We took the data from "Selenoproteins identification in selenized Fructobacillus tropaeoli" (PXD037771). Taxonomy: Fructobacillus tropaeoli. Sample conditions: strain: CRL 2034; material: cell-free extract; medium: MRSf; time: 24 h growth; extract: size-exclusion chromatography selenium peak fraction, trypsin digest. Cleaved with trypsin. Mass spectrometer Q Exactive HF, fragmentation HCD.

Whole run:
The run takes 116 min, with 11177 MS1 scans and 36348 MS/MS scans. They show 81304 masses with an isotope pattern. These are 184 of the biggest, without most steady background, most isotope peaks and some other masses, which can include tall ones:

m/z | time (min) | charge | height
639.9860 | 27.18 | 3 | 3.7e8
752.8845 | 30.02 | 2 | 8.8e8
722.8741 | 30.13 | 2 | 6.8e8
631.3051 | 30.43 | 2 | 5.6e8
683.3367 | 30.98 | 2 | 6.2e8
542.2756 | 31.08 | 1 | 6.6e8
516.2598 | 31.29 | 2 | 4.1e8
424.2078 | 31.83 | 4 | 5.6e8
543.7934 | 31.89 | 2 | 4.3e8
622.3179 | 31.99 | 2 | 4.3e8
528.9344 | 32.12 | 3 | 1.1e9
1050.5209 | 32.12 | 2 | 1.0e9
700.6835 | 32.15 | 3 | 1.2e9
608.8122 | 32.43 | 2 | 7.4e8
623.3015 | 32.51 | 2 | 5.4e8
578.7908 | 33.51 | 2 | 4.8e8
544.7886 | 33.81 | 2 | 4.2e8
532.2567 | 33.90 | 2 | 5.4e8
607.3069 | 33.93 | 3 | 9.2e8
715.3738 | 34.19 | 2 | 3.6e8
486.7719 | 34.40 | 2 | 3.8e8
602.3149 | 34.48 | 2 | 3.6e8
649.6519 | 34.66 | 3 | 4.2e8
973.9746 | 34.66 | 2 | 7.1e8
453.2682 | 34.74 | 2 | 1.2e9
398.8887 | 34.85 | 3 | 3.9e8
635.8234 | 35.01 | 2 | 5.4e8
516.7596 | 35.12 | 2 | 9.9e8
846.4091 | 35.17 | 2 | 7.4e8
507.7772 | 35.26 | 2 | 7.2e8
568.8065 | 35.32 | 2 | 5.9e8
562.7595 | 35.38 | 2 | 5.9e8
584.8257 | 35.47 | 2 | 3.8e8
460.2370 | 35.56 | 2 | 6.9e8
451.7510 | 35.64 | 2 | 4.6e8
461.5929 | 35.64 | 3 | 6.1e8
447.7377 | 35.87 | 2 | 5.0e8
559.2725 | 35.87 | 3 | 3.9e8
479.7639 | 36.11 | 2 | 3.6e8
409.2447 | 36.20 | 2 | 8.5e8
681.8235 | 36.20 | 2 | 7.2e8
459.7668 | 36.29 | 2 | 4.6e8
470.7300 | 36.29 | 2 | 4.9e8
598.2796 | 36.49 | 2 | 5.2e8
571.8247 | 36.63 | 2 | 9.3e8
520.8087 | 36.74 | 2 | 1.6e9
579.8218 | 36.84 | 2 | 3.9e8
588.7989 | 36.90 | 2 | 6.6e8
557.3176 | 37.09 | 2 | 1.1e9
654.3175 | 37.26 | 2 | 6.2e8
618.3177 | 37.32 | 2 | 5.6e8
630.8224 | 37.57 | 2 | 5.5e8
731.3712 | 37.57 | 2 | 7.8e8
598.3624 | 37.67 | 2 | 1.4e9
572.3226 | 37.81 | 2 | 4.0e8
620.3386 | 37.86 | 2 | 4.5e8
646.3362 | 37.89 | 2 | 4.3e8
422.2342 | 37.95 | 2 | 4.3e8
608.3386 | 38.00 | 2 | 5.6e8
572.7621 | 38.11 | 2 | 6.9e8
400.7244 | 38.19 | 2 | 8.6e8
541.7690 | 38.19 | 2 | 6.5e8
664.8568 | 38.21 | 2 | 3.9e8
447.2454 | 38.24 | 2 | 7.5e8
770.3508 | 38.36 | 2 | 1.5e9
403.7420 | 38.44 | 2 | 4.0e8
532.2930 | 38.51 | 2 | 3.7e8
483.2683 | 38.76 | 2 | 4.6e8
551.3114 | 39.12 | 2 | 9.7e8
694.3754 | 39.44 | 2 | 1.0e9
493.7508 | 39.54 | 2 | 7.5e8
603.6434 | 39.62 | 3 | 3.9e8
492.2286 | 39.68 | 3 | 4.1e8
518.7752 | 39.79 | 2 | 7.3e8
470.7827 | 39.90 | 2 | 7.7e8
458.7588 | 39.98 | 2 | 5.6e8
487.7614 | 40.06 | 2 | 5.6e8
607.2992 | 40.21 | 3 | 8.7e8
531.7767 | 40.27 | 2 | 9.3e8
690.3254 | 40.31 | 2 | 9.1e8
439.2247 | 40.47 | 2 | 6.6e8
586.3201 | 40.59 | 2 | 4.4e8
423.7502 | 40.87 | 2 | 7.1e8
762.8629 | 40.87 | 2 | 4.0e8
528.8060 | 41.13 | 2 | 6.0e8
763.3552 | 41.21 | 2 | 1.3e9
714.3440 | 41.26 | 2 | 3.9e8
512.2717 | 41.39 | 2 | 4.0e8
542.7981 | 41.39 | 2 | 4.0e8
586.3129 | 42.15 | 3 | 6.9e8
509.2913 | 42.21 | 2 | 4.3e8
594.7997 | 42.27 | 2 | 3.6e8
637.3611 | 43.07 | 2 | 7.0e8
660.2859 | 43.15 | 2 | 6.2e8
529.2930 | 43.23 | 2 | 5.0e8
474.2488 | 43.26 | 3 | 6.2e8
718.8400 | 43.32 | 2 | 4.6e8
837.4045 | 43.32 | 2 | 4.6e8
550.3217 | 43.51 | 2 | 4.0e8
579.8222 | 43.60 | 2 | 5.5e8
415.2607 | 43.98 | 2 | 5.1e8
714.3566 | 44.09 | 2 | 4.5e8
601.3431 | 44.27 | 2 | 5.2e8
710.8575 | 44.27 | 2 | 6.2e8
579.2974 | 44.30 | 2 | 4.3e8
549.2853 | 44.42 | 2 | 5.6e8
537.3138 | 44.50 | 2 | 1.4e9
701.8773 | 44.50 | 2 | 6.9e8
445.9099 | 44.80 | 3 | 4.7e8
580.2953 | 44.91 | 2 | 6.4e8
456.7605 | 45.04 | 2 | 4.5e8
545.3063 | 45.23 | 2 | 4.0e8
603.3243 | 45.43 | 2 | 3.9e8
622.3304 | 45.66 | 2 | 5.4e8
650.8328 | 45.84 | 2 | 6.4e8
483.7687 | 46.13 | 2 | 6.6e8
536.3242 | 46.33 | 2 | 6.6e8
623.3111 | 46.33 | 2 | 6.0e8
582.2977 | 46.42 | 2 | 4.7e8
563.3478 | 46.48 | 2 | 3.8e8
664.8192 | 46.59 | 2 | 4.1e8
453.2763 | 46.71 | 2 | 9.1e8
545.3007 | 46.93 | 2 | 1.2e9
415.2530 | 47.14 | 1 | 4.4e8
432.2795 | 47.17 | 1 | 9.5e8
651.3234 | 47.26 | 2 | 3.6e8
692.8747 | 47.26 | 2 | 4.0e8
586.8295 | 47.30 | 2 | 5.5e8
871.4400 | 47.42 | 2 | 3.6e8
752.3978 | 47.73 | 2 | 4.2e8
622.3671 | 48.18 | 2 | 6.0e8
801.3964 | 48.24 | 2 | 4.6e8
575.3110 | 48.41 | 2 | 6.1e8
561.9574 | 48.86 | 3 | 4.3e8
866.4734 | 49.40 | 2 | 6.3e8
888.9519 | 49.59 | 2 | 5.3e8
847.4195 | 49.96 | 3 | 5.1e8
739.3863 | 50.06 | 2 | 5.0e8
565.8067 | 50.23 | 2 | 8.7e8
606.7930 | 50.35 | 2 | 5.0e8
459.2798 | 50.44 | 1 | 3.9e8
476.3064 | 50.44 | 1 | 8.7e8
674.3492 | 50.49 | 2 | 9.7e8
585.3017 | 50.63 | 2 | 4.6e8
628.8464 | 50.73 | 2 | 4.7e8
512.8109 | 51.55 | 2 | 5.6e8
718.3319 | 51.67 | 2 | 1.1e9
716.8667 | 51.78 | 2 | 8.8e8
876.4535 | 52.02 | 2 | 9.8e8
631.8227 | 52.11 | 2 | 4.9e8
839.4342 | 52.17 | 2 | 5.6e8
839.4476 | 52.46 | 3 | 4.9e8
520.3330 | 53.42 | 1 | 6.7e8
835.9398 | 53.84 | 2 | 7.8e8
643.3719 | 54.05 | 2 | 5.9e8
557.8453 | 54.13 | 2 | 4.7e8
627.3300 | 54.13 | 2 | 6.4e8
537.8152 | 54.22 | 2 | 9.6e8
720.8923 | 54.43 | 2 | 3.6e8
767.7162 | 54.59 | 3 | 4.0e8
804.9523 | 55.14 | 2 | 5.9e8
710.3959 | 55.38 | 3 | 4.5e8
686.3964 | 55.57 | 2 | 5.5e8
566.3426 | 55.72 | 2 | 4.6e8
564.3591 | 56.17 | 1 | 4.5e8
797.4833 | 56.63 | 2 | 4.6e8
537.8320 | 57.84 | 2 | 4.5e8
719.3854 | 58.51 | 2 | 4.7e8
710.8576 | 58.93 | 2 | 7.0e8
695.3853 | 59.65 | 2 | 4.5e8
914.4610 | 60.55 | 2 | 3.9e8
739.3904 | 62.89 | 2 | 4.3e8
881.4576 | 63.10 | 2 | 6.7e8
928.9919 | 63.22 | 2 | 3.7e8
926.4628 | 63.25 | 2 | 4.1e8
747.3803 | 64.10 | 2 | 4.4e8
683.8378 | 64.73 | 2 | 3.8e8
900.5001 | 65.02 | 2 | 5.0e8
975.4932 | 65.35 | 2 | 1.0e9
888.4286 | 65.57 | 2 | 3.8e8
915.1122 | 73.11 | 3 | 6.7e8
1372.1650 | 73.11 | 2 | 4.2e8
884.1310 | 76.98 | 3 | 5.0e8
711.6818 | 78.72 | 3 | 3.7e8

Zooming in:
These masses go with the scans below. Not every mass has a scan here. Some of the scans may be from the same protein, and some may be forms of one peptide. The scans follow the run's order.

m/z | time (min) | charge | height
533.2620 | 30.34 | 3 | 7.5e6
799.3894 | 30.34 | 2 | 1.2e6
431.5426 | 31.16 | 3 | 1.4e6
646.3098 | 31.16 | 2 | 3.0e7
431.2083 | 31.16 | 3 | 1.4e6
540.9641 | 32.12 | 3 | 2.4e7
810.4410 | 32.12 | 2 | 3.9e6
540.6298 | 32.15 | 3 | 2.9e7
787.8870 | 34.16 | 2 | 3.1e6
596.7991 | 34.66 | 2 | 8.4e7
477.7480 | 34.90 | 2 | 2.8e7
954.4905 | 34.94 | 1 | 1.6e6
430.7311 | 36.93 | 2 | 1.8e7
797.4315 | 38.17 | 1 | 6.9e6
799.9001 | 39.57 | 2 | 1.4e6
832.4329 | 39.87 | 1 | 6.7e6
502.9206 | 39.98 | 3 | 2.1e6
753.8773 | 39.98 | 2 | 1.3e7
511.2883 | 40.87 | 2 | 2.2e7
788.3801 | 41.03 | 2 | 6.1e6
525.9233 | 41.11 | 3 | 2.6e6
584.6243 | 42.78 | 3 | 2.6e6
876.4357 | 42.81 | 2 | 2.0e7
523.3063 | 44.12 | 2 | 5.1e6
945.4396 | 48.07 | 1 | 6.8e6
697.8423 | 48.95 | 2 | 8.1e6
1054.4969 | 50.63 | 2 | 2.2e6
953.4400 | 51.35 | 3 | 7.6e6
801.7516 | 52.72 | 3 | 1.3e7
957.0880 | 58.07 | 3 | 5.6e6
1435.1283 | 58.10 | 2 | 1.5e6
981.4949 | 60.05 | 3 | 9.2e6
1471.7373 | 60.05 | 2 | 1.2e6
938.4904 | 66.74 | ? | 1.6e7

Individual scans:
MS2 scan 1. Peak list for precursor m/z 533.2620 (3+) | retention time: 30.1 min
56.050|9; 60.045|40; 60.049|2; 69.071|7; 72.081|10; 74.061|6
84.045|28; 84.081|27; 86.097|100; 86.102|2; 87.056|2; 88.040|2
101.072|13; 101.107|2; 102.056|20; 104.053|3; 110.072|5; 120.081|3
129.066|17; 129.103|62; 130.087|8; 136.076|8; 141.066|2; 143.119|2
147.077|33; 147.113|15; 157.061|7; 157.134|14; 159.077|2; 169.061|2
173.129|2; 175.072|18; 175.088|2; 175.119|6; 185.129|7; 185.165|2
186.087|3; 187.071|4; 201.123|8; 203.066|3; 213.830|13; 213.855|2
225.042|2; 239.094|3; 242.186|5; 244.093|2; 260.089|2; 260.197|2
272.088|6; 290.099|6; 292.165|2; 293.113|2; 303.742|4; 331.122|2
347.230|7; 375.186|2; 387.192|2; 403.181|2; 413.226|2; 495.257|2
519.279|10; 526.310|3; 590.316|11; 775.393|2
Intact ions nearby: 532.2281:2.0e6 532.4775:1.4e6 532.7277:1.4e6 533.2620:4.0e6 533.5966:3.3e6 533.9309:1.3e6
Best match: SSDIKYEGQAGDSLK [99%]
Source protein: Peptidoglycan transpeptidase (Penicillin-binding protein 2) (FtsI) (R53137_KAKDMLNK_01330, A0ABM9MZK7)
Identified fragments:
147.113,y1
74.061,y1²⁺
260.197,y2
347.230,y3
519.279,y5
590.316,y6
775.393,y8
175.072,b2
290.099,b3
403.181,b4
129.103,y1-H2O
130.087,y1-NH3
242.186,y2-H2O
157.061,b2-H2O
272.088,b3-H2O
60.045,a1
147.077,a2
375.186,a4
129.066,internal AG
159.077,internal EG-CO
169.061,internal EG-H2O
173.129,internal SL-CO
186.087,internal GQ
187.071,internal EG
201.123,internal SL
203.066,internal SD
244.093,internal AGD
260.089,internal GDS
292.165,internal KY
293.113,internal YE
84.045,immonium E-H2O
84.081,immonium K-NH3
86.097,immonium L/I
88.040,immonium D
101.072,immonium Q
101.107,immonium K
102.056,immonium E
136.076,immonium Y

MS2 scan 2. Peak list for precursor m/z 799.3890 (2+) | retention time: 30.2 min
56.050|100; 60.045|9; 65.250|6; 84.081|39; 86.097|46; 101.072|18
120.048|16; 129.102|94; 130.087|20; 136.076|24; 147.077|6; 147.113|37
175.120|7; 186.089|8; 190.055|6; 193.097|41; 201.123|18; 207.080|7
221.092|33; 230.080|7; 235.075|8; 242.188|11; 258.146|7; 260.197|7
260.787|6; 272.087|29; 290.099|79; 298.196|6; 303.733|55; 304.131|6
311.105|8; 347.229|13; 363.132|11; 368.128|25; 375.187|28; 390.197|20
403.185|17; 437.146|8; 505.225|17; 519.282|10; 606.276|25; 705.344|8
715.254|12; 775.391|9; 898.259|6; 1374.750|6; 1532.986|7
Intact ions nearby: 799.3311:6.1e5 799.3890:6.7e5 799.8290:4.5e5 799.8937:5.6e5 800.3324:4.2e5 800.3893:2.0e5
The same neutral mass as scan 1, in a different charge state and at about the same time. The peaks in common include scan 1's b3, b4, y1, y2, y3, y5 and y8.
Best match: SSDIKYEGQAGDSLK [99%]
Source protein: Peptidoglycan transpeptidase (Penicillin-binding protein 2) (FtsI) (R53137_KAKDMLNK_01330, A0ABM9MZK7)
Identified fragments:
147.113,y1
260.197,y2
347.229,y3
519.282,y5
775.391,y8
290.099,b3
403.185,b4
129.102,y1-H2O
130.087,y1-NH3
242.188,y2-H2O
272.087,b3-H2O
60.045,a1
147.077,a2
375.187,a4
84.081,immonium K-NH3
86.097,immonium L/I
101.072,immonium Q
136.076,immonium Y
Looks chimeric with: GYM[Oxidation]SQYM[Oxidation]VTDNEK, 2+, precursor 799.33. Ions: b2 221.092, b3 368.128, y3 390.197, y4 505.225, y5 606.276, y6 705.344

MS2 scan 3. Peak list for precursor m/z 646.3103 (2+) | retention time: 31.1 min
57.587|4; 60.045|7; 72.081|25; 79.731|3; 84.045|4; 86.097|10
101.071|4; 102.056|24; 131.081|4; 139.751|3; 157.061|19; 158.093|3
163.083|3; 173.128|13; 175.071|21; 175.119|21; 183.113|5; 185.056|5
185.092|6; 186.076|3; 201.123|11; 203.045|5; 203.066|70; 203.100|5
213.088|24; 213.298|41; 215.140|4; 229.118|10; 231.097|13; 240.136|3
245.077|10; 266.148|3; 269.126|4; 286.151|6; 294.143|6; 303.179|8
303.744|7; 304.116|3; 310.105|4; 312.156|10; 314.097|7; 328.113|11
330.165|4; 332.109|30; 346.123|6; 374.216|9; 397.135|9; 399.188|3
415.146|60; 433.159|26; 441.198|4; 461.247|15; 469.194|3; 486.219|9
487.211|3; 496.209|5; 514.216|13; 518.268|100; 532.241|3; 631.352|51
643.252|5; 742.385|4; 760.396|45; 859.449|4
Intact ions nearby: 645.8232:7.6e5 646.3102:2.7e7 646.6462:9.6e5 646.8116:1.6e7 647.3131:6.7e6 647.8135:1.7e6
Best match: SDETVELGSAQR [99%]
Source protein: Peptidoglycan transpeptidase (Penicillin-binding protein 2) (FtsI) (R53137_KAKDMLNK_01330, A0ABM9MZK7)
Identified fragments:
175.119,y1
303.179,y2
374.216,y3
461.247,y4
518.268,y5
631.352,y6
760.396,y7
203.066,b2
332.109,b3
433.159,b4
158.093,y1-NH3
286.151,y2-NH3
742.385,y7-H2O
185.056,b2-H2O
314.097,b3-H2O
415.146,b4-H2O
514.216,b5-H2O
643.252,b6-H2O
60.045,a1
175.071,a2
304.116,a3
173.128,internal TV-CO
183.113,internal TV-H2O
201.123,internal TV
213.088,internal ET-H2O
229.118,internal VE
231.097,internal ET
245.077,internal DE
312.156,internal ETV-H2O
328.113,internal DET-H2O
330.165,internal ETV
346.123,internal DET
72.081,immonium V
84.045,immonium E-H2O
86.097,immonium L/I
101.071,immonium Q
102.056,immonium E

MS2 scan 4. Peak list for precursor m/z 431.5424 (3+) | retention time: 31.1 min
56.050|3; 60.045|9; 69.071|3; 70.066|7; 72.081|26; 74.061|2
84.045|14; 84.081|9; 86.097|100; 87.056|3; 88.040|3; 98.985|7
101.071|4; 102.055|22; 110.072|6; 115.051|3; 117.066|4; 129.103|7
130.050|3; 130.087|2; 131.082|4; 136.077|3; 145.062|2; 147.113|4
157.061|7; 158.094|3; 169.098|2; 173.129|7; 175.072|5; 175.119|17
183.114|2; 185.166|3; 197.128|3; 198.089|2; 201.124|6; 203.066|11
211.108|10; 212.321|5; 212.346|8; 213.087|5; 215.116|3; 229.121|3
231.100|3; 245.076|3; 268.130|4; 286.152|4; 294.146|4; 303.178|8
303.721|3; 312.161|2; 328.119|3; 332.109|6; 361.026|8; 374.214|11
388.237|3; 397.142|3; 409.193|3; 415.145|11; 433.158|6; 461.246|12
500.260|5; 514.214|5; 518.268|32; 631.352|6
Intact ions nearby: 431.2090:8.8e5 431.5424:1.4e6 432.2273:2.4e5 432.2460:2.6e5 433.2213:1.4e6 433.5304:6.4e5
Best match: SDETVELGSAQR picked at isotope +1 [99%]
Source protein: Peptidoglycan transpeptidase (Penicillin-binding protein 2) (FtsI) (R53137_KAKDMLNK_01330, A0ABM9MZK7)
Identified fragments:
175.119,y1
303.178,y2
374.214,y3
461.246,y4
518.268,y5
631.352,y6
203.066,b2
332.109,b3
433.158,b4
158.094,y1-NH3
286.152,y2-NH3
500.260,y5-H2O
415.145,b4-H2O
514.214,b5-H2O
60.045,a1
175.072,a2
117.066,internal GS-CO
145.062,internal GS
173.129,internal TV-CO
183.114,internal TV-H2O
201.124,internal TV
213.087,internal ET-H2O
231.100,internal ET
245.076,internal DE
72.081,immonium V
74.061,immonium T
84.045,immonium E-H2O
86.097,immonium L/I
88.040,immonium D
101.071,immonium Q
102.055,immonium E

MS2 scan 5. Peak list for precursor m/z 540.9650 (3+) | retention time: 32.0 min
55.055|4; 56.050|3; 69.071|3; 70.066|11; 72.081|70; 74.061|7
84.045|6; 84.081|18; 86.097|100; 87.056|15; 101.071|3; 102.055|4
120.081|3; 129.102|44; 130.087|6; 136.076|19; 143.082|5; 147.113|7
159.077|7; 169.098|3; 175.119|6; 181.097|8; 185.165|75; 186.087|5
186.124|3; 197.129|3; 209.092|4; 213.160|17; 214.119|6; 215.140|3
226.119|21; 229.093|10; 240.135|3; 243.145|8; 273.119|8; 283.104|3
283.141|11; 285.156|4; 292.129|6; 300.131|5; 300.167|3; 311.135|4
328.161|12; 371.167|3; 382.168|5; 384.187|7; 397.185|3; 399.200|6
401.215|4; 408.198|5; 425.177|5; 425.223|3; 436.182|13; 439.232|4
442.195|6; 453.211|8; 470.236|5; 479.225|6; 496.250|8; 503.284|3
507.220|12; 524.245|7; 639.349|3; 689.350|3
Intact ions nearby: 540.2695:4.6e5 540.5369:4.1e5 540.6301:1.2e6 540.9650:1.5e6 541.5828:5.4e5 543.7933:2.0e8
Best match: unidentified

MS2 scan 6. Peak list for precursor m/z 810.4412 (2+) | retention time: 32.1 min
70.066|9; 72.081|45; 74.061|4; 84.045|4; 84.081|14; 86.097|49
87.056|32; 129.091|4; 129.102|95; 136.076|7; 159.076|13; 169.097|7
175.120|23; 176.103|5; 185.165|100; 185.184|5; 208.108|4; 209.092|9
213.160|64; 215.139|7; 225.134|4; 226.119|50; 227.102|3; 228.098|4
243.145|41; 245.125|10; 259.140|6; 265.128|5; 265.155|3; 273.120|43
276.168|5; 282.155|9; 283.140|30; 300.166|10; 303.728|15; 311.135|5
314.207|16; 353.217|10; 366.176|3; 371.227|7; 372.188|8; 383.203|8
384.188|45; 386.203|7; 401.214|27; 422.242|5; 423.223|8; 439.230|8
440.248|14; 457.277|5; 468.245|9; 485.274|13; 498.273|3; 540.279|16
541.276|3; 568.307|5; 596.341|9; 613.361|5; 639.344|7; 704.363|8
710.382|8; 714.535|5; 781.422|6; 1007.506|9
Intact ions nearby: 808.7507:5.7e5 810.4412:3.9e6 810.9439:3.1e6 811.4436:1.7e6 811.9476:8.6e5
Best match: VITGNKPEAAVTYTR [99%]
Source protein: Peptidoglycan transpeptidase (Penicillin-binding protein 2) (FtsI) (R53137_KAKDMLNK_01330, A0ABM9MZK7)
Identified fragments:
175.120,y1
276.168,y2
439.230,y3
540.279,y4
639.344,y5
710.382,y6
781.422,y7
1007.506,y9
568.307,y10²⁺
704.363,y13²⁺
213.160,b2
314.207,b3
371.227,b4
485.274,b5
613.361,b6
259.140,y2-NH3
353.217,b4-H2O
468.245,b5-NH3
596.341,b6-NH3
185.165,a2
457.277,a5
159.076,internal TG
209.092,internal PE-H2O
215.139,internal IT
227.102,internal PE
243.145,internal NK
273.120,internal TGN
300.166,internal GNK
386.203,internal ITGN
401.214,internal TGNK
70.066,immonium P
72.081,immonium V
74.061,immonium T
84.045,immonium E-H2O
84.081,immonium K-NH3
86.097,immonium L/I
87.056,immonium N
136.076,immonium Y

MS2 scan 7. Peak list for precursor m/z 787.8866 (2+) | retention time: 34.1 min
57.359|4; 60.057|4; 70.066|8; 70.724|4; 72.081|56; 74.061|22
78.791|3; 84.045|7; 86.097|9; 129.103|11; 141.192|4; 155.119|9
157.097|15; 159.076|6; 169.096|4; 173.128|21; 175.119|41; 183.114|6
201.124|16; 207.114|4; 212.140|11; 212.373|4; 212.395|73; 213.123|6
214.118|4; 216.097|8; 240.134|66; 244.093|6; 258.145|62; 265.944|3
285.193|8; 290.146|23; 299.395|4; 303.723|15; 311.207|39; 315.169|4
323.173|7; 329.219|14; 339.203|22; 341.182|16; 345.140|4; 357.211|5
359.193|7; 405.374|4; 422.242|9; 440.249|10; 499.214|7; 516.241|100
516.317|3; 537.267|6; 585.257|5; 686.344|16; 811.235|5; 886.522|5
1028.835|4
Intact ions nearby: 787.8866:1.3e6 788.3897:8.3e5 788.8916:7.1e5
Best match: VGTVTNESTGLPEDR [99%]
Source protein: Peptidoglycan transpeptidase (Penicillin-binding protein 2) (FtsI) (R53137_KAKDMLNK_01330, A0ABM9MZK7)
Identified fragments:
175.119,y1
290.146,y2
516.241,y4
686.344,y6
157.097,b2
258.145,b3
357.211,b4
499.214,y4-NH3
240.134,b3-H2O
339.203,b4-H2O
440.249,b5-H2O
129.103,a2
329.219,a4
159.076,internal GT
173.128,internal TV-CO
183.114,internal TV-H2O
201.124,internal TV
216.097,internal TN
244.093,internal NE
315.169,internal VTN
345.140,internal TNE
359.193,internal GTVT
70.066,immonium P
72.081,immonium V
74.061,immonium T
84.045,immonium E-H2O
86.097,immonium L/I

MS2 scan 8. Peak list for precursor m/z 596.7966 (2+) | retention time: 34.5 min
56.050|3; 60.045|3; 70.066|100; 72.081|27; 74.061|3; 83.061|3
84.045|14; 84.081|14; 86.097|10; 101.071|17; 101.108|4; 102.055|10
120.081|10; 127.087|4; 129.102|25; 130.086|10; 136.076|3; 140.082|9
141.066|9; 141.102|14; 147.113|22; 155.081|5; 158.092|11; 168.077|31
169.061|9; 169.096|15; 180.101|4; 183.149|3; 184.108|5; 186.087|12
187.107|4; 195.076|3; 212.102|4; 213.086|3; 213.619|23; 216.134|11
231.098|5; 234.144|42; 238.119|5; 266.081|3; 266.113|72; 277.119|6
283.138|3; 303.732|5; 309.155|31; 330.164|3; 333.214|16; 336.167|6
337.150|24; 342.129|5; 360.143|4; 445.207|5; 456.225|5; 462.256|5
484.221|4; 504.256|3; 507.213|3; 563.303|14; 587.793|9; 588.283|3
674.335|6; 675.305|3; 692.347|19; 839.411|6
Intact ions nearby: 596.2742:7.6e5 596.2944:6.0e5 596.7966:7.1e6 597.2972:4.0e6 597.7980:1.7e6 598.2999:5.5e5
Best match: QGPAFETEVSK [99%]
Source protein: Peptidoglycan transpeptidase (Penicillin-binding protein 2) (FtsI) (R53137_KAKDMLNK_01330, A0ABM9MZK7)
Identified fragments:
147.113,y1
234.144,y2
333.214,y3
462.256,y4
563.303,y5
692.347,y6
839.411,y7
504.256,y9²⁺
186.087,b2
283.138,b3
129.102,y1-H2O
130.086,y1-NH3
216.134,y2-H2O
674.335,y6-H2O
168.077,b2-H2O
169.061,b2-NH3
266.113,b3-NH3
336.167,b4-H2O
337.150,b4-NH3
484.221,b5-NH3
101.071,a1
158.092,a2
587.793,prec-H2O²⁺
588.283,prec-NH3²⁺
127.087,internal GP-CO
141.102,internal PA-CO
155.081,internal GP
169.096,internal PA
187.107,internal VS
213.086,internal ET-H2O
231.098,internal ET
277.119,internal FE
330.164,internal TEV
445.207,internal PAFE
60.045,immonium S
70.066,immonium P
72.081,immonium V
74.061,immonium T
84.045,immonium E-H2O
84.081,immonium K-NH3
101.108,immonium K
102.055,immonium E
120.081,immonium F

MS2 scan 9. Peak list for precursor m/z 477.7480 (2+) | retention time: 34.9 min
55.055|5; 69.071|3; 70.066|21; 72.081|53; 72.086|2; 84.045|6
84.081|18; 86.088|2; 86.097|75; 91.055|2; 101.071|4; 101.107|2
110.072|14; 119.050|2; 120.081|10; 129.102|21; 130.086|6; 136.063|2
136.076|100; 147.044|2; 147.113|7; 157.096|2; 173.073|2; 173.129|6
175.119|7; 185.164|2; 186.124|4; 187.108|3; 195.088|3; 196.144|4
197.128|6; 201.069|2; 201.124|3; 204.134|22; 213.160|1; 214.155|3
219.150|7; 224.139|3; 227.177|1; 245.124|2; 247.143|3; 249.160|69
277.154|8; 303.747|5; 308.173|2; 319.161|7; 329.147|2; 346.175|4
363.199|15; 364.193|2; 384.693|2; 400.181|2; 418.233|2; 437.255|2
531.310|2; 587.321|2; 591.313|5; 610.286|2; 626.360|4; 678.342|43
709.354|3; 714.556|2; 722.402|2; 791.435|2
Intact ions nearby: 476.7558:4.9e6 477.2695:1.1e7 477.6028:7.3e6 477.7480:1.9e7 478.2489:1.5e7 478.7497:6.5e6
Best match: YISIDTSR [99%]
Source protein: Peptidoglycan transpeptidase (Penicillin-binding protein 2) (FtsI) (R53137_KAKDMLNK_01330, A0ABM9MZK7)
Identified fragments:
175.119,y1
363.199,y3
591.313,y5
678.342,y6
277.154,b2
245.124,y2-NH3
346.175,b3-H2O
249.160,a2
173.129,internal IS-CO
201.124,internal IS
86.097,immonium L/I
136.076,immonium Y

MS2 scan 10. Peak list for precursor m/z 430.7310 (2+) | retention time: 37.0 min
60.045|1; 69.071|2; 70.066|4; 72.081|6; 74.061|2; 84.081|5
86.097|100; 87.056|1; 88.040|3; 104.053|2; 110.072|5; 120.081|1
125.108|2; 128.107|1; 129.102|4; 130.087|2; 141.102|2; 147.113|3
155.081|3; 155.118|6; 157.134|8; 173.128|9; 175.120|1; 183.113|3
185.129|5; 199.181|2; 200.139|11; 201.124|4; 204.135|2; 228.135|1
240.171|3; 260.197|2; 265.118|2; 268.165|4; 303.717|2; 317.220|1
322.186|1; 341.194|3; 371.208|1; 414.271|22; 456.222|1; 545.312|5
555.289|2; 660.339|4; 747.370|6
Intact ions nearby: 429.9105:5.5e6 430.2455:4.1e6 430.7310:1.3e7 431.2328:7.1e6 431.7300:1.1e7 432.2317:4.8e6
Best match: LSDMPGIK [99%]
Source protein: Peptidoglycan transpeptidase (Penicillin-binding protein 2) (FtsI) (R53137_KAKDMLNK_01330, A0ABM9MZK7)
Identified fragments:
147.113,y1
260.197,y2
317.220,y3
414.271,y4
545.312,y5
660.339,y6
747.370,y7
201.124,b2
129.102,y1-H2O
130.087,y1-NH3
183.113,b2-H2O
173.128,a2
155.081,internal PG
268.165,internal PGI
60.045,immonium S
70.066,immonium P
84.081,immonium K-NH3
86.097,immonium L/I
88.040,immonium D
104.053,immonium M

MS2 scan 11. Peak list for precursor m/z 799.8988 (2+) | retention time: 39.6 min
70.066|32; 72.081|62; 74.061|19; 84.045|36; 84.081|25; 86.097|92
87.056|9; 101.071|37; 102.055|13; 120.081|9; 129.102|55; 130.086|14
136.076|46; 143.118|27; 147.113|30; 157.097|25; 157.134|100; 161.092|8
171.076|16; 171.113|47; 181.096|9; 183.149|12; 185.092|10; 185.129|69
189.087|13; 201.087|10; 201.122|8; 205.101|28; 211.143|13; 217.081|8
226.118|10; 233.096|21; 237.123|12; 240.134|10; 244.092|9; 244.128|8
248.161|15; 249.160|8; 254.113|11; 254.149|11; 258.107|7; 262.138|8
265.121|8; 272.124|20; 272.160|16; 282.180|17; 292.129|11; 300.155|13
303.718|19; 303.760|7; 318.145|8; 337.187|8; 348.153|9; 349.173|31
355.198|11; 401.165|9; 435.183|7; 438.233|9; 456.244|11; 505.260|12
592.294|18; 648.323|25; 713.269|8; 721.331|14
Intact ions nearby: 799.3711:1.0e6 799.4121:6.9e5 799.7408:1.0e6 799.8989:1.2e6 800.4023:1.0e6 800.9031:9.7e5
Best match: ALSTTYIQESGVSDK [99%]
Source protein: Peptidoglycan transpeptidase (Penicillin-binding protein 2) (FtsI) (R53137_KAKDMLNK_01330, A0ABM9MZK7)
Identified fragments:
147.113,y1
262.138,y2
349.173,y3
505.260,y5
592.294,y6
721.331,y7
185.129,b2
272.160,b3
129.102,y1-H2O
130.086,y1-NH3
244.128,y2-H2O
254.149,b3-H2O
355.198,b4-H2O
456.244,b5-H2O
157.134,a2
157.097,internal GV
161.092,internal ST-CO
171.076,internal ST-H2O
189.087,internal ST
201.122,internal LS
217.081,internal ES
237.123,internal TY-CO
258.107,internal QE
265.121,internal TY
72.081,immonium V
74.061,immonium T
84.045,immonium E-H2O
84.081,immonium K-NH3
86.097,immonium L/I
101.071,immonium Q
102.055,immonium E
136.076,immonium Y

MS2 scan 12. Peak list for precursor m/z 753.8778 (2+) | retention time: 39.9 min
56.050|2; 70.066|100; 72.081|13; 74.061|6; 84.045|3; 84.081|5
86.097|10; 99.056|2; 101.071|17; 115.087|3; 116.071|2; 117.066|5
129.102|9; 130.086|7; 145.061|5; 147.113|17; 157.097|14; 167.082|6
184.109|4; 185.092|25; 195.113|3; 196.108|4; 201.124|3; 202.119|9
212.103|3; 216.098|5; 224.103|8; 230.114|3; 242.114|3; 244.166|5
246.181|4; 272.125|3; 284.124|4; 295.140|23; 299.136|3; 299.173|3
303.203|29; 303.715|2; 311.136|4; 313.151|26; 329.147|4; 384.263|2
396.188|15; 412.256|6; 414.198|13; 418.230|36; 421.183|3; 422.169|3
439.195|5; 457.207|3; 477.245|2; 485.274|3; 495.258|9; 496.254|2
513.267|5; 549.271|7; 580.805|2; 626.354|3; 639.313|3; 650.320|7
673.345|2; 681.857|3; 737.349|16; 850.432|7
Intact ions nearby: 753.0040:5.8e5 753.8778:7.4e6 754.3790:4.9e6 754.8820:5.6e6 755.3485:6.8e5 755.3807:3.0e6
Best match: GSPSQTVISTMN[Deamidated]GVK [99%]
Source protein: Peptidoglycan transpeptidase (Penicillin-binding protein 2) (FtsI) (R53137_KAKDMLNK_01330, A0ABM9MZK7)
Identified fragments:
147.113,y1
246.181,y2
303.203,y3
418.230,y4
549.271,y5
650.320,y6
737.349,y7
850.432,y8
681.857,y13²⁺
145.061,b2
242.114,b3
329.147,b4
457.207,b5
129.102,y1-H2O
130.086,y1-NH3
580.805,y11-H2O²⁺
673.345,y13-NH3²⁺
224.103,b3-H2O
311.136,b4-H2O
439.195,b5-H2O
639.313,b7-H2O
117.066,a2
157.097,internal GV
167.082,internal SP-H2O
185.092,internal SP
201.124,internal TV
202.119,internal QT-CO
212.103,internal QT-H2O
216.098,internal SQ
230.114,internal QT
272.125,internal SPS
295.140,internal PSQ-H2O
313.151,internal PSQ
414.198,internal PSQT
513.267,internal PSQTV
626.354,internal PSQTVI
70.066,immonium P
72.081,immonium V
74.061,immonium T
84.045,immonium Q-NH3
84.081,immonium K-NH3
86.097,immonium L/I
101.071,immonium Q

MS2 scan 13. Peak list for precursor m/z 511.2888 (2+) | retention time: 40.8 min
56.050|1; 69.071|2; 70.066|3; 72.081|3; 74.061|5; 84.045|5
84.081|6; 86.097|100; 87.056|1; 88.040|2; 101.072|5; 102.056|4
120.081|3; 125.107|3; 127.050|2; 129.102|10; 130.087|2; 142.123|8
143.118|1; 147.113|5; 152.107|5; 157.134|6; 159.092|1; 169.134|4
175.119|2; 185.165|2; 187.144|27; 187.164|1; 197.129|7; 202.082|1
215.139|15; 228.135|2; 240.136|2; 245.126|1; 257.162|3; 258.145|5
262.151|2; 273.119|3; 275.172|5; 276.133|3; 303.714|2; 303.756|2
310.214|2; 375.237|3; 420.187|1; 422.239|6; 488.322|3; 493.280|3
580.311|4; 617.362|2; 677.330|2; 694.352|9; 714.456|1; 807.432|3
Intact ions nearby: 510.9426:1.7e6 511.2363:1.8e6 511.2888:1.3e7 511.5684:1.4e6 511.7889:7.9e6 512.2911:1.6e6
Best match: LTINSAFQK [99%]
Source protein: Peptidoglycan transpeptidase (Penicillin-binding protein 2) (FtsI) (R53137_KAKDMLNK_01330, A0ABM9MZK7)
Identified fragments:
147.113,y1
275.172,y2
422.239,y3
493.280,y4
580.311,y5
694.352,y6
807.432,y7
215.139,b2
129.102,y1-H2O
130.087,y1-NH3
257.162,y2-H2O
258.145,y2-NH3
677.330,y6-NH3
197.129,b2-H2O
310.214,b3-H2O
187.144,a2
202.082,internal NS
228.135,internal IN
273.119,internal NSA
276.133,internal FQ
420.187,internal NSAF
74.061,immonium T
84.045,immonium Q-NH3
84.081,immonium K-NH3
86.097,immonium L/I
87.056,immonium N
101.072,immonium Q
120.081,immonium F

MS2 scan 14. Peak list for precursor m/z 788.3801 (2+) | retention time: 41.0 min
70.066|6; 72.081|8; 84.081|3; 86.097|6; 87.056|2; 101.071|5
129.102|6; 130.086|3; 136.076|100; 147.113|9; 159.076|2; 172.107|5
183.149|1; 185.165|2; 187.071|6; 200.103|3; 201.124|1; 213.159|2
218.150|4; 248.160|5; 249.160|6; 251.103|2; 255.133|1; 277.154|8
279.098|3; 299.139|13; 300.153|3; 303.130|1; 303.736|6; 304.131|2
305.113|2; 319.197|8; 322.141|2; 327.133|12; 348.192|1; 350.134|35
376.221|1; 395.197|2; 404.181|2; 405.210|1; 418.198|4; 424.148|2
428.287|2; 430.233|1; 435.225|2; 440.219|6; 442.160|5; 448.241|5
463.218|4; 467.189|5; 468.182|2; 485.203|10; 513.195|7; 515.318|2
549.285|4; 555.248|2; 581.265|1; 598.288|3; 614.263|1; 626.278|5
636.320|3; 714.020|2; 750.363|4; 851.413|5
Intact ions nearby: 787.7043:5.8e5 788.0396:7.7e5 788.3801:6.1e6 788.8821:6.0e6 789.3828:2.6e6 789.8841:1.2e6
Best match: ADYYLVTNSTEATK [99%]
Source protein: Peptidoglycan transpeptidase (Penicillin-binding protein 2) (FtsI) (R53137_KAKDMLNK_01330, A0ABM9MZK7)
Identified fragments:
147.113,y1
248.160,y2
319.197,y3
448.241,y4
549.285,y5
636.320,y6
750.363,y7
851.413,y8
187.071,b2
350.134,b3
513.195,b4
626.278,b5
129.102,y1-H2O
130.086,y1-NH3
430.233,y4-H2O
159.076,a2
322.141,a3
485.203,a4
598.288,a5
185.165,internal LV-CO
201.124,internal VT
213.159,internal LV
249.160,internal YL-CO
251.103,internal DY-CO
277.154,internal YL
279.098,internal DY
299.139,internal YY-CO
303.130,internal TNS
327.133,internal YY
376.221,internal YLV
440.219,internal YYL
442.160,internal DYY
555.248,internal DYYL
72.081,immonium V
84.081,immonium K-NH3
86.097,immonium L/I
87.056,immonium N
136.076,immonium Y

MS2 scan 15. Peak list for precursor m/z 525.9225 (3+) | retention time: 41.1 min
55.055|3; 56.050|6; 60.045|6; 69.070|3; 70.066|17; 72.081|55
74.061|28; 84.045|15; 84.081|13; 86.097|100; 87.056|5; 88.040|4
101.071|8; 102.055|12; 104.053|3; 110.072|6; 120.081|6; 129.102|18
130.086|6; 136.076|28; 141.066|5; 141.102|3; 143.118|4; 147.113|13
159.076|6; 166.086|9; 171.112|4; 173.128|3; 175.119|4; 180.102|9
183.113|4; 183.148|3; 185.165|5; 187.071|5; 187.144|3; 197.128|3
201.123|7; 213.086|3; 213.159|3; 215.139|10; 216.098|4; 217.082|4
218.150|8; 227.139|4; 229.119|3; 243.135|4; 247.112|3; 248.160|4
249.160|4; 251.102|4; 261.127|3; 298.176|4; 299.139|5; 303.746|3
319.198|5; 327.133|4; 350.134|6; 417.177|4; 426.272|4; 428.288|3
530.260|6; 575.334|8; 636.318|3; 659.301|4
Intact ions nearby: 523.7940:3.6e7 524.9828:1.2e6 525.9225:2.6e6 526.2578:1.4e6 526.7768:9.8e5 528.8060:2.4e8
The same neutral mass as scan 14, at another charge and at about the same time. Recurring here: that scan's b2, b3, y1, y2, y3 and y6.
Best match: ADYYLVTNSTEATK [90%]
Source protein: Peptidoglycan transpeptidase (Penicillin-binding protein 2) (FtsI) (R53137_KAKDMLNK_01330, A0ABM9MZK7)
Identified fragments:
147.113,y1
74.061,y1²⁺
248.160,y2
319.198,y3
636.318,y6
187.071,b2
350.134,b3
129.102,y1-H2O
130.086,y1-NH3
159.076,a2
173.128,internal VT-CO
183.113,internal VT-H2O
185.165,internal LV-CO
201.123,internal VT
213.159,internal LV
216.098,internal TN
299.139,internal YY-CO
327.133,internal YY
60.045,immonium S
72.081,immonium V
84.045,immonium E-H2O
84.081,immonium K-NH3
86.097,immonium L/I
87.056,immonium N
88.040,immonium D
102.055,immonium E
136.076,immonium Y

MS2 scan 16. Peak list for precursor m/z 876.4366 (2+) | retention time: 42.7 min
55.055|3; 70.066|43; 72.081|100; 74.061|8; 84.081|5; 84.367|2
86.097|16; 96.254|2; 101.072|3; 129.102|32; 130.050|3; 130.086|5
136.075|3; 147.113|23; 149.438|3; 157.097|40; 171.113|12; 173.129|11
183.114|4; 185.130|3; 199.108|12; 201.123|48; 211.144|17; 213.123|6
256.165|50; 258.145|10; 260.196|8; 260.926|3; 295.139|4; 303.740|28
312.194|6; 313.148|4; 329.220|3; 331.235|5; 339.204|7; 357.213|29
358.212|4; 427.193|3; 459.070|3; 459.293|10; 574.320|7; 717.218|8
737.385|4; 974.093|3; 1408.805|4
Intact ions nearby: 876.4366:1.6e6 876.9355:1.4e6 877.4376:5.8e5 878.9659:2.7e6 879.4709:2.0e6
Best match: GVVTPTNNTMYDQAIK [99%]
Source protein: Peptidoglycan transpeptidase (Penicillin-binding protein 2) (FtsI) (R53137_KAKDMLNK_01330, A0ABM9MZK7)
Identified fragments:
147.113,y1
260.196,y2
331.235,y3
459.293,y4
574.320,y5
737.385,y6
157.097,b2
256.165,b3
357.213,b4
130.086,y1-NH3
339.204,b4-H2O
129.102,a2
329.220,a4
171.113,internal TP-CO
173.129,internal VT-CO
183.114,internal VT-H2O
185.130,internal AI
199.108,internal TP
201.123,internal VT
427.193,internal PTNN
70.066,immonium P
72.081,immonium V
74.061,immonium T
84.081,immonium K-NH3
86.097,immonium L/I
101.072,immonium Q
136.075,immonium Y

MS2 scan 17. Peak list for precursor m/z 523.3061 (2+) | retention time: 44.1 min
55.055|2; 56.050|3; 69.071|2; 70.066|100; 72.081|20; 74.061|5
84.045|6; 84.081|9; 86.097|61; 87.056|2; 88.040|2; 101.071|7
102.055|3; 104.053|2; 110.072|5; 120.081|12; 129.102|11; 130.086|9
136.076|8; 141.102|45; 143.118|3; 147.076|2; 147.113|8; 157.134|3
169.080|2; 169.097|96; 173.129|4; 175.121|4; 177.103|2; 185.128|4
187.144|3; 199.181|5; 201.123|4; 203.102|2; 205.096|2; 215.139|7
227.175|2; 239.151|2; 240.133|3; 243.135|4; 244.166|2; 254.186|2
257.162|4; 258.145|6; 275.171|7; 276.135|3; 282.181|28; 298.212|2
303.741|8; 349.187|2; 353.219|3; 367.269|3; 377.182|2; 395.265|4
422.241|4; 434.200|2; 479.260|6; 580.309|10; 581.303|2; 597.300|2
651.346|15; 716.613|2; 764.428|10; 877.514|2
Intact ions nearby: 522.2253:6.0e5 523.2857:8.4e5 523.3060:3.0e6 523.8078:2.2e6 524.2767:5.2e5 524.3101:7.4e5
Best match: PAILATGFQK [99%]
Source protein: Peptidoglycan transpeptidase (Penicillin-binding protein 2) (FtsI) (R53137_KAKDMLNK_01330, A0ABM9MZK7)
Identified fragments:
147.113,y1
275.171,y2
422.241,y3
479.260,y4
580.309,y5
651.346,y6
764.428,y7
877.514,y8
169.097,b2
282.181,b3
395.265,b4
129.102,y1-H2O
130.086,y1-NH3
257.162,y2-H2O
258.145,y2-NH3
141.102,a2
254.186,a3
367.269,a4
157.134,internal AI-CO
177.103,internal GF-CO
185.128,internal AI
199.181,internal IL-CO
205.096,internal GF
227.175,internal IL
276.135,internal FQ
298.212,internal AIL
377.182,internal ATGF
434.200,internal TGFQ
70.066,immonium P
74.061,immonium T
84.045,immonium Q-NH3
84.081,immonium K-NH3
86.097,immonium L/I
101.071,immonium Q
120.081,immonium F

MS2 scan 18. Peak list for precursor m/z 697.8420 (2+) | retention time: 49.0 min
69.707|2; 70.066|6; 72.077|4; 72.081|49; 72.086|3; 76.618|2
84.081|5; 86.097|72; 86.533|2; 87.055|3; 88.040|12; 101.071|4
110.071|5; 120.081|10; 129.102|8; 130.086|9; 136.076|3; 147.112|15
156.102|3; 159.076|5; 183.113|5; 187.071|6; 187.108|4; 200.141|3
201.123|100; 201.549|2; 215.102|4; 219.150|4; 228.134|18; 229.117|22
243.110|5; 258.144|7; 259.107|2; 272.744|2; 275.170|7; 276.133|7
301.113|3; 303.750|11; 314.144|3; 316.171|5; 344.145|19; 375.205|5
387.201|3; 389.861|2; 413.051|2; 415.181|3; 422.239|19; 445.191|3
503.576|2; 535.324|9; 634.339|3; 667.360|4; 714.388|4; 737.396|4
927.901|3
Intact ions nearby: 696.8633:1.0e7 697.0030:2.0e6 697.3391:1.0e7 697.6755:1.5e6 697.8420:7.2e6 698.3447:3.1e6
Best match: DIDANQAMIFQK picked at isotope +1 [98%]
Source protein: Peptidoglycan transpeptidase (Penicillin-binding protein 2) (FtsI) (R53137_KAKDMLNK_01330, A0ABM9MZK7)
Identified fragments:
147.112,y1
275.170,y2
422.239,y3
535.324,y4
737.396,y6
229.117,b2
344.145,b3
415.181,b4
129.102,y1-H2O
130.086,y1-NH3
258.144,y2-NH3
88.040,a1
201.123,a2
159.076,internal DA-CO
187.071,internal DA
243.110,internal NQ
276.133,internal FQ
301.113,internal DAN
314.144,internal ANQ
316.171,internal AMI
84.081,immonium K-NH3
86.097,immonium L/I
87.055,immonium N
101.071,immonium Q
120.081,immonium F

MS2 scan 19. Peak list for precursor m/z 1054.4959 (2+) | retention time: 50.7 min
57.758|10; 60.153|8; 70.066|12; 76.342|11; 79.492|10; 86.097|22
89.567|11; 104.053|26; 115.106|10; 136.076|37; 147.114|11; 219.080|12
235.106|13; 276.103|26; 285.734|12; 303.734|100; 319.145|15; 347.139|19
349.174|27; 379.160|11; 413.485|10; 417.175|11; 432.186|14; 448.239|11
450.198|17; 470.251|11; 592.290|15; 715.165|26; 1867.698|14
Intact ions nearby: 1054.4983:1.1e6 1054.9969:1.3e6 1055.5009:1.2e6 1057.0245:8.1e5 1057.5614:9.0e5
Against scan 11, this peptide measures about 509.19 Da heavier. Recurring here: scan 11's y1, y3 and y6.
Best match: MSGAYALSTTYIQESGVSDK [90%]
Source protein: Peptidoglycan transpeptidase (Penicillin-binding protein 2) (FtsI) (R53137_KAKDMLNK_01330, A0ABM9MZK7)
Identified fragments:
147.114,y1
349.174,y3
448.239,y4
592.290,y6
219.080,b2
276.103,b3
347.139,b4
319.145,a4
379.160,internal SGAY
86.097,immonium L/I
104.053,immonium M
136.076,immonium Y

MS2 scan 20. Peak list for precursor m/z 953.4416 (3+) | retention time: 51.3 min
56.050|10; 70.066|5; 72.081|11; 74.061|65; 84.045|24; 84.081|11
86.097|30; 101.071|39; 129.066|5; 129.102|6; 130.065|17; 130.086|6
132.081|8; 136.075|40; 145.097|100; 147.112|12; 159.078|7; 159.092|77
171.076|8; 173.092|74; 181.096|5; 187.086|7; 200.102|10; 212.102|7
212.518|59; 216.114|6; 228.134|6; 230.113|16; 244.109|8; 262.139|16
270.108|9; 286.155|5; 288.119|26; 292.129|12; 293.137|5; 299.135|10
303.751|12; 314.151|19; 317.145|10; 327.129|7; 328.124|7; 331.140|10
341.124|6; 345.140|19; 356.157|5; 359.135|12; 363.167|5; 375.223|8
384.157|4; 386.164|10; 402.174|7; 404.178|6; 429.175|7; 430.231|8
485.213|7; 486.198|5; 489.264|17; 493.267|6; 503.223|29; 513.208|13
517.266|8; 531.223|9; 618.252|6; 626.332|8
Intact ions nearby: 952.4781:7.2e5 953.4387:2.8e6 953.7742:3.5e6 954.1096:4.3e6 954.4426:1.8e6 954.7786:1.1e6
Best match: TADGWSSTQLSTYQAQYVMNHNLDK [90%]
Source protein: Peptidoglycan transpeptidase (Penicillin-binding protein 2) (FtsI) (R53137_KAKDMLNK_01330, A0ABM9MZK7)
Identified fragments:
147.112,y1
74.061,y1²⁺
262.139,y2
375.223,y3
489.264,y4
626.332,y5
173.092,b2
288.119,b3
345.140,b4
531.223,b5
618.252,b6
129.102,y1-H2O
130.086,y1-NH3
270.108,b3-H2O
327.129,b4-H2O
513.208,b5-H2O
145.097,a2
317.145,a4
503.223,a5
200.102,internal QA
212.102,internal TQ-H2O
216.114,internal GW-CO
228.134,internal NL
230.113,internal TQ
244.109,internal GW
292.129,internal YQ
331.140,internal GWS
359.135,internal DGW
363.167,internal YQA
404.178,internal SSTQ
430.231,internal STQL
72.081,immonium V
84.045,immonium Q-NH3
84.081,immonium K-NH3
86.097,immonium L/I
101.071,immonium Q
136.075,immonium Y
159.092,immonium W

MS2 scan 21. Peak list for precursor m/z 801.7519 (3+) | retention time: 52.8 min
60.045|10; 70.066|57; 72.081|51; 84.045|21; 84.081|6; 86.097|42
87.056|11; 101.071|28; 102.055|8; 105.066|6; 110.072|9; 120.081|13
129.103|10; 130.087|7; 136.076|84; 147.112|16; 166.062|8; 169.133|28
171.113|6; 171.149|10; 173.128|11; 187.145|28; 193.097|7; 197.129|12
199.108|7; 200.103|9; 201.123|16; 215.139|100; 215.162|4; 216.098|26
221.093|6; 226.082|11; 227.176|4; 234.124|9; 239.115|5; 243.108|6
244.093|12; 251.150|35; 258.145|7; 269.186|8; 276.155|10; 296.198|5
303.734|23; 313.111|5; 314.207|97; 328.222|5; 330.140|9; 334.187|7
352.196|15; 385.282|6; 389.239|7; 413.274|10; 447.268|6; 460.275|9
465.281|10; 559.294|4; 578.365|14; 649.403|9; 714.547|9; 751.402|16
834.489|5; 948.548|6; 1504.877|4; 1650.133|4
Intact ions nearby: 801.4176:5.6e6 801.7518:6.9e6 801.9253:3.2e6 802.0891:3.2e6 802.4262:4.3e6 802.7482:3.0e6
Best match: LHTLLAQGYSQNEPVGSFALEK picked at isotope +1 [98%]
Source protein: Peptidoglycan transpeptidase (Penicillin-binding protein 2) (FtsI) (R53137_KAKDMLNK_01330, A0ABM9MZK7)
Identified fragments:
147.112,y1
276.155,y2
389.239,y3
460.275,y4
751.402,y7
251.150,b2
352.196,b3
465.281,b4
578.365,b5
649.403,b6
834.489,b8
129.103,y1-H2O
130.087,y1-NH3
258.145,y2-H2O
334.187,b3-H2O
447.268,b4-H2O
169.133,internal PV-CO
187.145,internal TL-CO
193.097,internal GY-CO
197.129,internal PV
200.103,internal AQ
215.139,internal TL
216.098,internal SQ
221.093,internal GY
226.082,internal NE-H2O
227.176,internal LL
239.115,internal HT
243.108,internal QN
244.093,internal NE
328.222,internal TLL
330.140,internal SQN
60.045,immonium S
70.066,immonium P
72.081,immonium V
84.045,immonium E-H2O
84.081,immonium K-NH3
86.097,immonium L/I
87.056,immonium N
101.071,immonium Q
102.055,immonium E
110.072,immonium H
120.081,immonium F
136.076,immonium Y

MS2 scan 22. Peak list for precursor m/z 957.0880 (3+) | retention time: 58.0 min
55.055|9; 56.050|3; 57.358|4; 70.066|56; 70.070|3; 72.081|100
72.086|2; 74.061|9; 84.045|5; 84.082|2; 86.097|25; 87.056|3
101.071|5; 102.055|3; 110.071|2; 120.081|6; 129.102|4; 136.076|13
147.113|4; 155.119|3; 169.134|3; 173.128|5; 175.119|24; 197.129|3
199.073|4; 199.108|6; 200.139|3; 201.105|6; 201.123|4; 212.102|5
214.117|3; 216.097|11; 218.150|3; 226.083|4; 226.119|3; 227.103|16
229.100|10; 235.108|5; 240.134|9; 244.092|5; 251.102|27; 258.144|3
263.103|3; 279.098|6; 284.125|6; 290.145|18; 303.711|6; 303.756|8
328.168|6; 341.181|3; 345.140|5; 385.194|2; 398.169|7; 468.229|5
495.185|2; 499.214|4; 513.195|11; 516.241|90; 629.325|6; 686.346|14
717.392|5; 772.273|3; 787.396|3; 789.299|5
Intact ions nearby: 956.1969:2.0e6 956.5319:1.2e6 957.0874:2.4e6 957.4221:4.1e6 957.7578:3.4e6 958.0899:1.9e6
Compared with scan 7, the neutral mass is about 1294.48 Da heavier. Recurring here: that scan's y1, y2, y4 and y6.
Best match: DYPEGNDFEPMVGTVTNESTGLPEDR [90%]
Source protein: Peptidoglycan transpeptidase (Penicillin-binding protein 2) (FtsI) (R53137_KAKDMLNK_01330, A0ABM9MZK7)
Identified fragments:
175.119,y1
290.145,y2
516.241,y4
629.325,y5
686.346,y6
787.396,y7
279.098,b2
499.214,y4-NH3
385.194,y7-H2O²⁺
251.102,a2
173.128,internal TV-CO
199.108,internal PE-CO
201.105,internal PM-CO
201.123,internal TV
216.097,internal TN
226.083,internal NE-H2O
227.103,internal PE
229.100,internal PM
235.108,internal DF-CO
240.134,internal VGT-H2O
244.092,internal NE
258.144,internal VGT
263.103,internal DF
284.125,internal PEG
328.168,internal PMV
345.140,internal TNE
398.169,internal PEGN
513.195,internal PEGND
70.066,immonium P
72.081,immonium V
74.061,immonium T
84.045,immonium E-H2O
86.097,immonium L/I
87.056,immonium N
102.055,immonium E
120.081,immonium F
136.076,immonium Y

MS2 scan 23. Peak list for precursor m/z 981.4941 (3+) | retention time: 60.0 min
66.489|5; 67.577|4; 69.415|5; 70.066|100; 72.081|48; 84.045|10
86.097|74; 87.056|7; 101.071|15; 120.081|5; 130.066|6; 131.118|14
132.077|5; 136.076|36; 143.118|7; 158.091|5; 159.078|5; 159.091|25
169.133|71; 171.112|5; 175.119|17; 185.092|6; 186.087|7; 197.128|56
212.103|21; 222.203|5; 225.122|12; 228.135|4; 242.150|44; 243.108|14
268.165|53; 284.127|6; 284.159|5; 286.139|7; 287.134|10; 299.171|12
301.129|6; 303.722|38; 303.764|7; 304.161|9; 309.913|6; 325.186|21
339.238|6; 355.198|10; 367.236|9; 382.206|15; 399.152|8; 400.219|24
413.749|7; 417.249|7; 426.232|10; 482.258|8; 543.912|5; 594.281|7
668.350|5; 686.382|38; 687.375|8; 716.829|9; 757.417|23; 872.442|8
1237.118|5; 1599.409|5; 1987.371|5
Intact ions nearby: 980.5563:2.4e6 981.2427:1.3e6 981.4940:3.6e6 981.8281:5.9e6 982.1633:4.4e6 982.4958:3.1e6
Best match: IQGTPNITSYWNQGGSPVAVDAPTALER [90%]
Source protein: Peptidoglycan transpeptidase (Penicillin-binding protein 2) (FtsI) (R53137_KAKDMLNK_01330, A0ABM9MZK7)
Identified fragments:
175.119,y1
304.161,y2
417.249,y3
686.382,y6
757.417,y7
872.442,y8
242.150,b2
299.171,b3
400.219,b4
158.091,y1-NH3
287.134,y2-NH3
225.122,b2-NH3
382.206,b4-H2O
143.118,internal VA-CO
159.078,internal GT
169.133,internal PV-CO
171.112,internal VA
185.092,internal SP
186.087,internal QG
197.128,internal PV
212.103,internal PN
228.135,internal NI
243.108,internal NQ
268.165,internal PVA
284.159,internal SPV
286.139,internal AVD
301.129,internal WN
325.186,internal PNI
355.198,internal SPVA
367.236,internal PVAV
426.232,internal TPNI
482.258,internal PVAVD
70.066,immonium P
72.081,immonium V
84.045,immonium E-H2O
86.097,immonium L/I
87.056,immonium N
101.071,immonium Q
136.076,immonium Y
159.091,immonium W

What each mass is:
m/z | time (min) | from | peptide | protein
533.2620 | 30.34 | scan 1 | SSDIKYEGQAGDSLK | Peptidoglycan transpeptidase (Penicillin-binding protein 2) (FtsI) (A0ABM9MZK7)
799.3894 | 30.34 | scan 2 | SSDIKYEGQAGDSLK | Peptidoglycan transpeptidase (Penicillin-binding protein 2) (FtsI) (A0ABM9MZK7)
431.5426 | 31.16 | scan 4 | SDETVELGSAQR picked at isotope +1 | Peptidoglycan transpeptidase (Penicillin-binding protein 2) (FtsI) (A0ABM9MZK7)
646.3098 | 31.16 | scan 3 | SDETVELGSAQR | Peptidoglycan transpeptidase (Penicillin-binding protein 2) (FtsI) (A0ABM9MZK7)
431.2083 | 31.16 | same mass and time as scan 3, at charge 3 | SDETVELGSAQR | Peptidoglycan transpeptidase (Penicillin-binding protein 2) (FtsI) (A0ABM9MZK7)
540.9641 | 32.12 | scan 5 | unknown | -
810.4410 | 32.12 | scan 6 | VITGNKPEAAVTYTR | Peptidoglycan transpeptidase (Penicillin-binding protein 2) (FtsI) (A0ABM9MZK7)
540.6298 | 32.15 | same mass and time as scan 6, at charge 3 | VITGNKPEAAVTYTR | Peptidoglycan transpeptidase (Penicillin-binding protein 2) (FtsI) (A0ABM9MZK7)
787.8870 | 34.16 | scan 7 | VGTVTNESTGLPEDR | Peptidoglycan transpeptidase (Penicillin-binding protein 2) (FtsI) (A0ABM9MZK7)
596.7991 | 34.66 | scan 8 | QGPAFETEVSK | Peptidoglycan transpeptidase (Penicillin-binding protein 2) (FtsI) (A0ABM9MZK7)
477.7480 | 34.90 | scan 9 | YISIDTSR | Peptidoglycan transpeptidase (Penicillin-binding protein 2) (FtsI) (A0ABM9MZK7)
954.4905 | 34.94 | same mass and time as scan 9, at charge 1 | YISIDTSR | Peptidoglycan transpeptidase (Penicillin-binding protein 2) (FtsI) (A0ABM9MZK7)
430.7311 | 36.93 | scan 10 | LSDMPGIK | Peptidoglycan transpeptidase (Penicillin-binding protein 2) (FtsI) (A0ABM9MZK7)
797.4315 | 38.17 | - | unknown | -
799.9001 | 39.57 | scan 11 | ALSTTYIQESGVSDK | Peptidoglycan transpeptidase (Penicillin-binding protein 2) (FtsI) (A0ABM9MZK7)
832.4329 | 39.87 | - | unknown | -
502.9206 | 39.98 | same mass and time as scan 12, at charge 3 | GSPSQTVISTMN[Deamidated]GVK | Peptidoglycan transpeptidase (Penicillin-binding protein 2) (FtsI) (A0ABM9MZK7)
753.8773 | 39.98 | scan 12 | GSPSQTVISTMN[Deamidated]GVK | Peptidoglycan transpeptidase (Penicillin-binding protein 2) (FtsI) (A0ABM9MZK7)
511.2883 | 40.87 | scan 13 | LTINSAFQK | Peptidoglycan transpeptidase (Penicillin-binding protein 2) (FtsI) (A0ABM9MZK7)
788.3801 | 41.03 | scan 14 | ADYYLVTNSTEATK | Peptidoglycan transpeptidase (Penicillin-binding protein 2) (FtsI) (A0ABM9MZK7)
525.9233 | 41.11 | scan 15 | ADYYLVTNSTEATK | Peptidoglycan transpeptidase (Penicillin-binding protein 2) (FtsI) (A0ABM9MZK7)
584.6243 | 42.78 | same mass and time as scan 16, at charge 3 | GVVTPTNNTMYDQAIK | Peptidoglycan transpeptidase (Penicillin-binding protein 2) (FtsI) (A0ABM9MZK7)
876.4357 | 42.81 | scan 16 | GVVTPTNNTMYDQAIK | Peptidoglycan transpeptidase (Penicillin-binding protein 2) (FtsI) (A0ABM9MZK7)
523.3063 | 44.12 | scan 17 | PAILATGFQK | Peptidoglycan transpeptidase (Penicillin-binding protein 2) (FtsI) (A0ABM9MZK7)
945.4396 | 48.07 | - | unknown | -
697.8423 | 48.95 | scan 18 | DIDANQAMIFQK picked at isotope +1 | Peptidoglycan transpeptidase (Penicillin-binding protein 2) (FtsI) (A0ABM9MZK7)
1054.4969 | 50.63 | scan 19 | MSGAYALSTTYIQESGVSDK | Peptidoglycan transpeptidase (Penicillin-binding protein 2) (FtsI) (A0ABM9MZK7)
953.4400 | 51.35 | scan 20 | TADGWSSTQLSTYQAQYVMNHNLDK | Peptidoglycan transpeptidase (Penicillin-binding protein 2) (FtsI) (A0ABM9MZK7)
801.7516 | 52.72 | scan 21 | LHTLLAQGYSQNEPVGSFALEK picked at isotope +1 | Peptidoglycan transpeptidase (Penicillin-binding protein 2) (FtsI) (A0ABM9MZK7)
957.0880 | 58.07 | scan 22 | DYPEGNDFEPMVGTVTNESTGLPEDR | Peptidoglycan transpeptidase (Penicillin-binding protein 2) (FtsI) (A0ABM9MZK7)
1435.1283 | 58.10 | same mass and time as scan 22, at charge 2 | DYPEGNDFEPMVGTVTNESTGLPEDR | Peptidoglycan transpeptidase (Penicillin-binding protein 2) (FtsI) (A0ABM9MZK7)
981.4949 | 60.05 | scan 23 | IQGTPNITSYWNQGGSPVAVDAPTALER | Peptidoglycan transpeptidase (Penicillin-binding protein 2) (FtsI) (A0ABM9MZK7)
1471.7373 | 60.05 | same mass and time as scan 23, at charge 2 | IQGTPNITSYWNQGGSPVAVDAPTALER | Peptidoglycan transpeptidase (Penicillin-binding protein 2) (FtsI) (A0ABM9MZK7)
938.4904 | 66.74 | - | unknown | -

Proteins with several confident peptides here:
- Scans 1, 2, 3, 4, 6, 7, 8, 9, 10, 11, 12, 13, 14, 15, 16, 17, 18, 19, 20, 21, 22 and 23: 19 peptides of Peptidoglycan transpeptidase (Penicillin-binding protein 2) (FtsI) (R53137_KAKDMLNK_01330, A0ABM9MZK7). These scans cover residues 48-70, 80-94, 113-120, 127-140, 152-208, 217-224, 232-279, 287-325 and 390-443 of its 679 residues.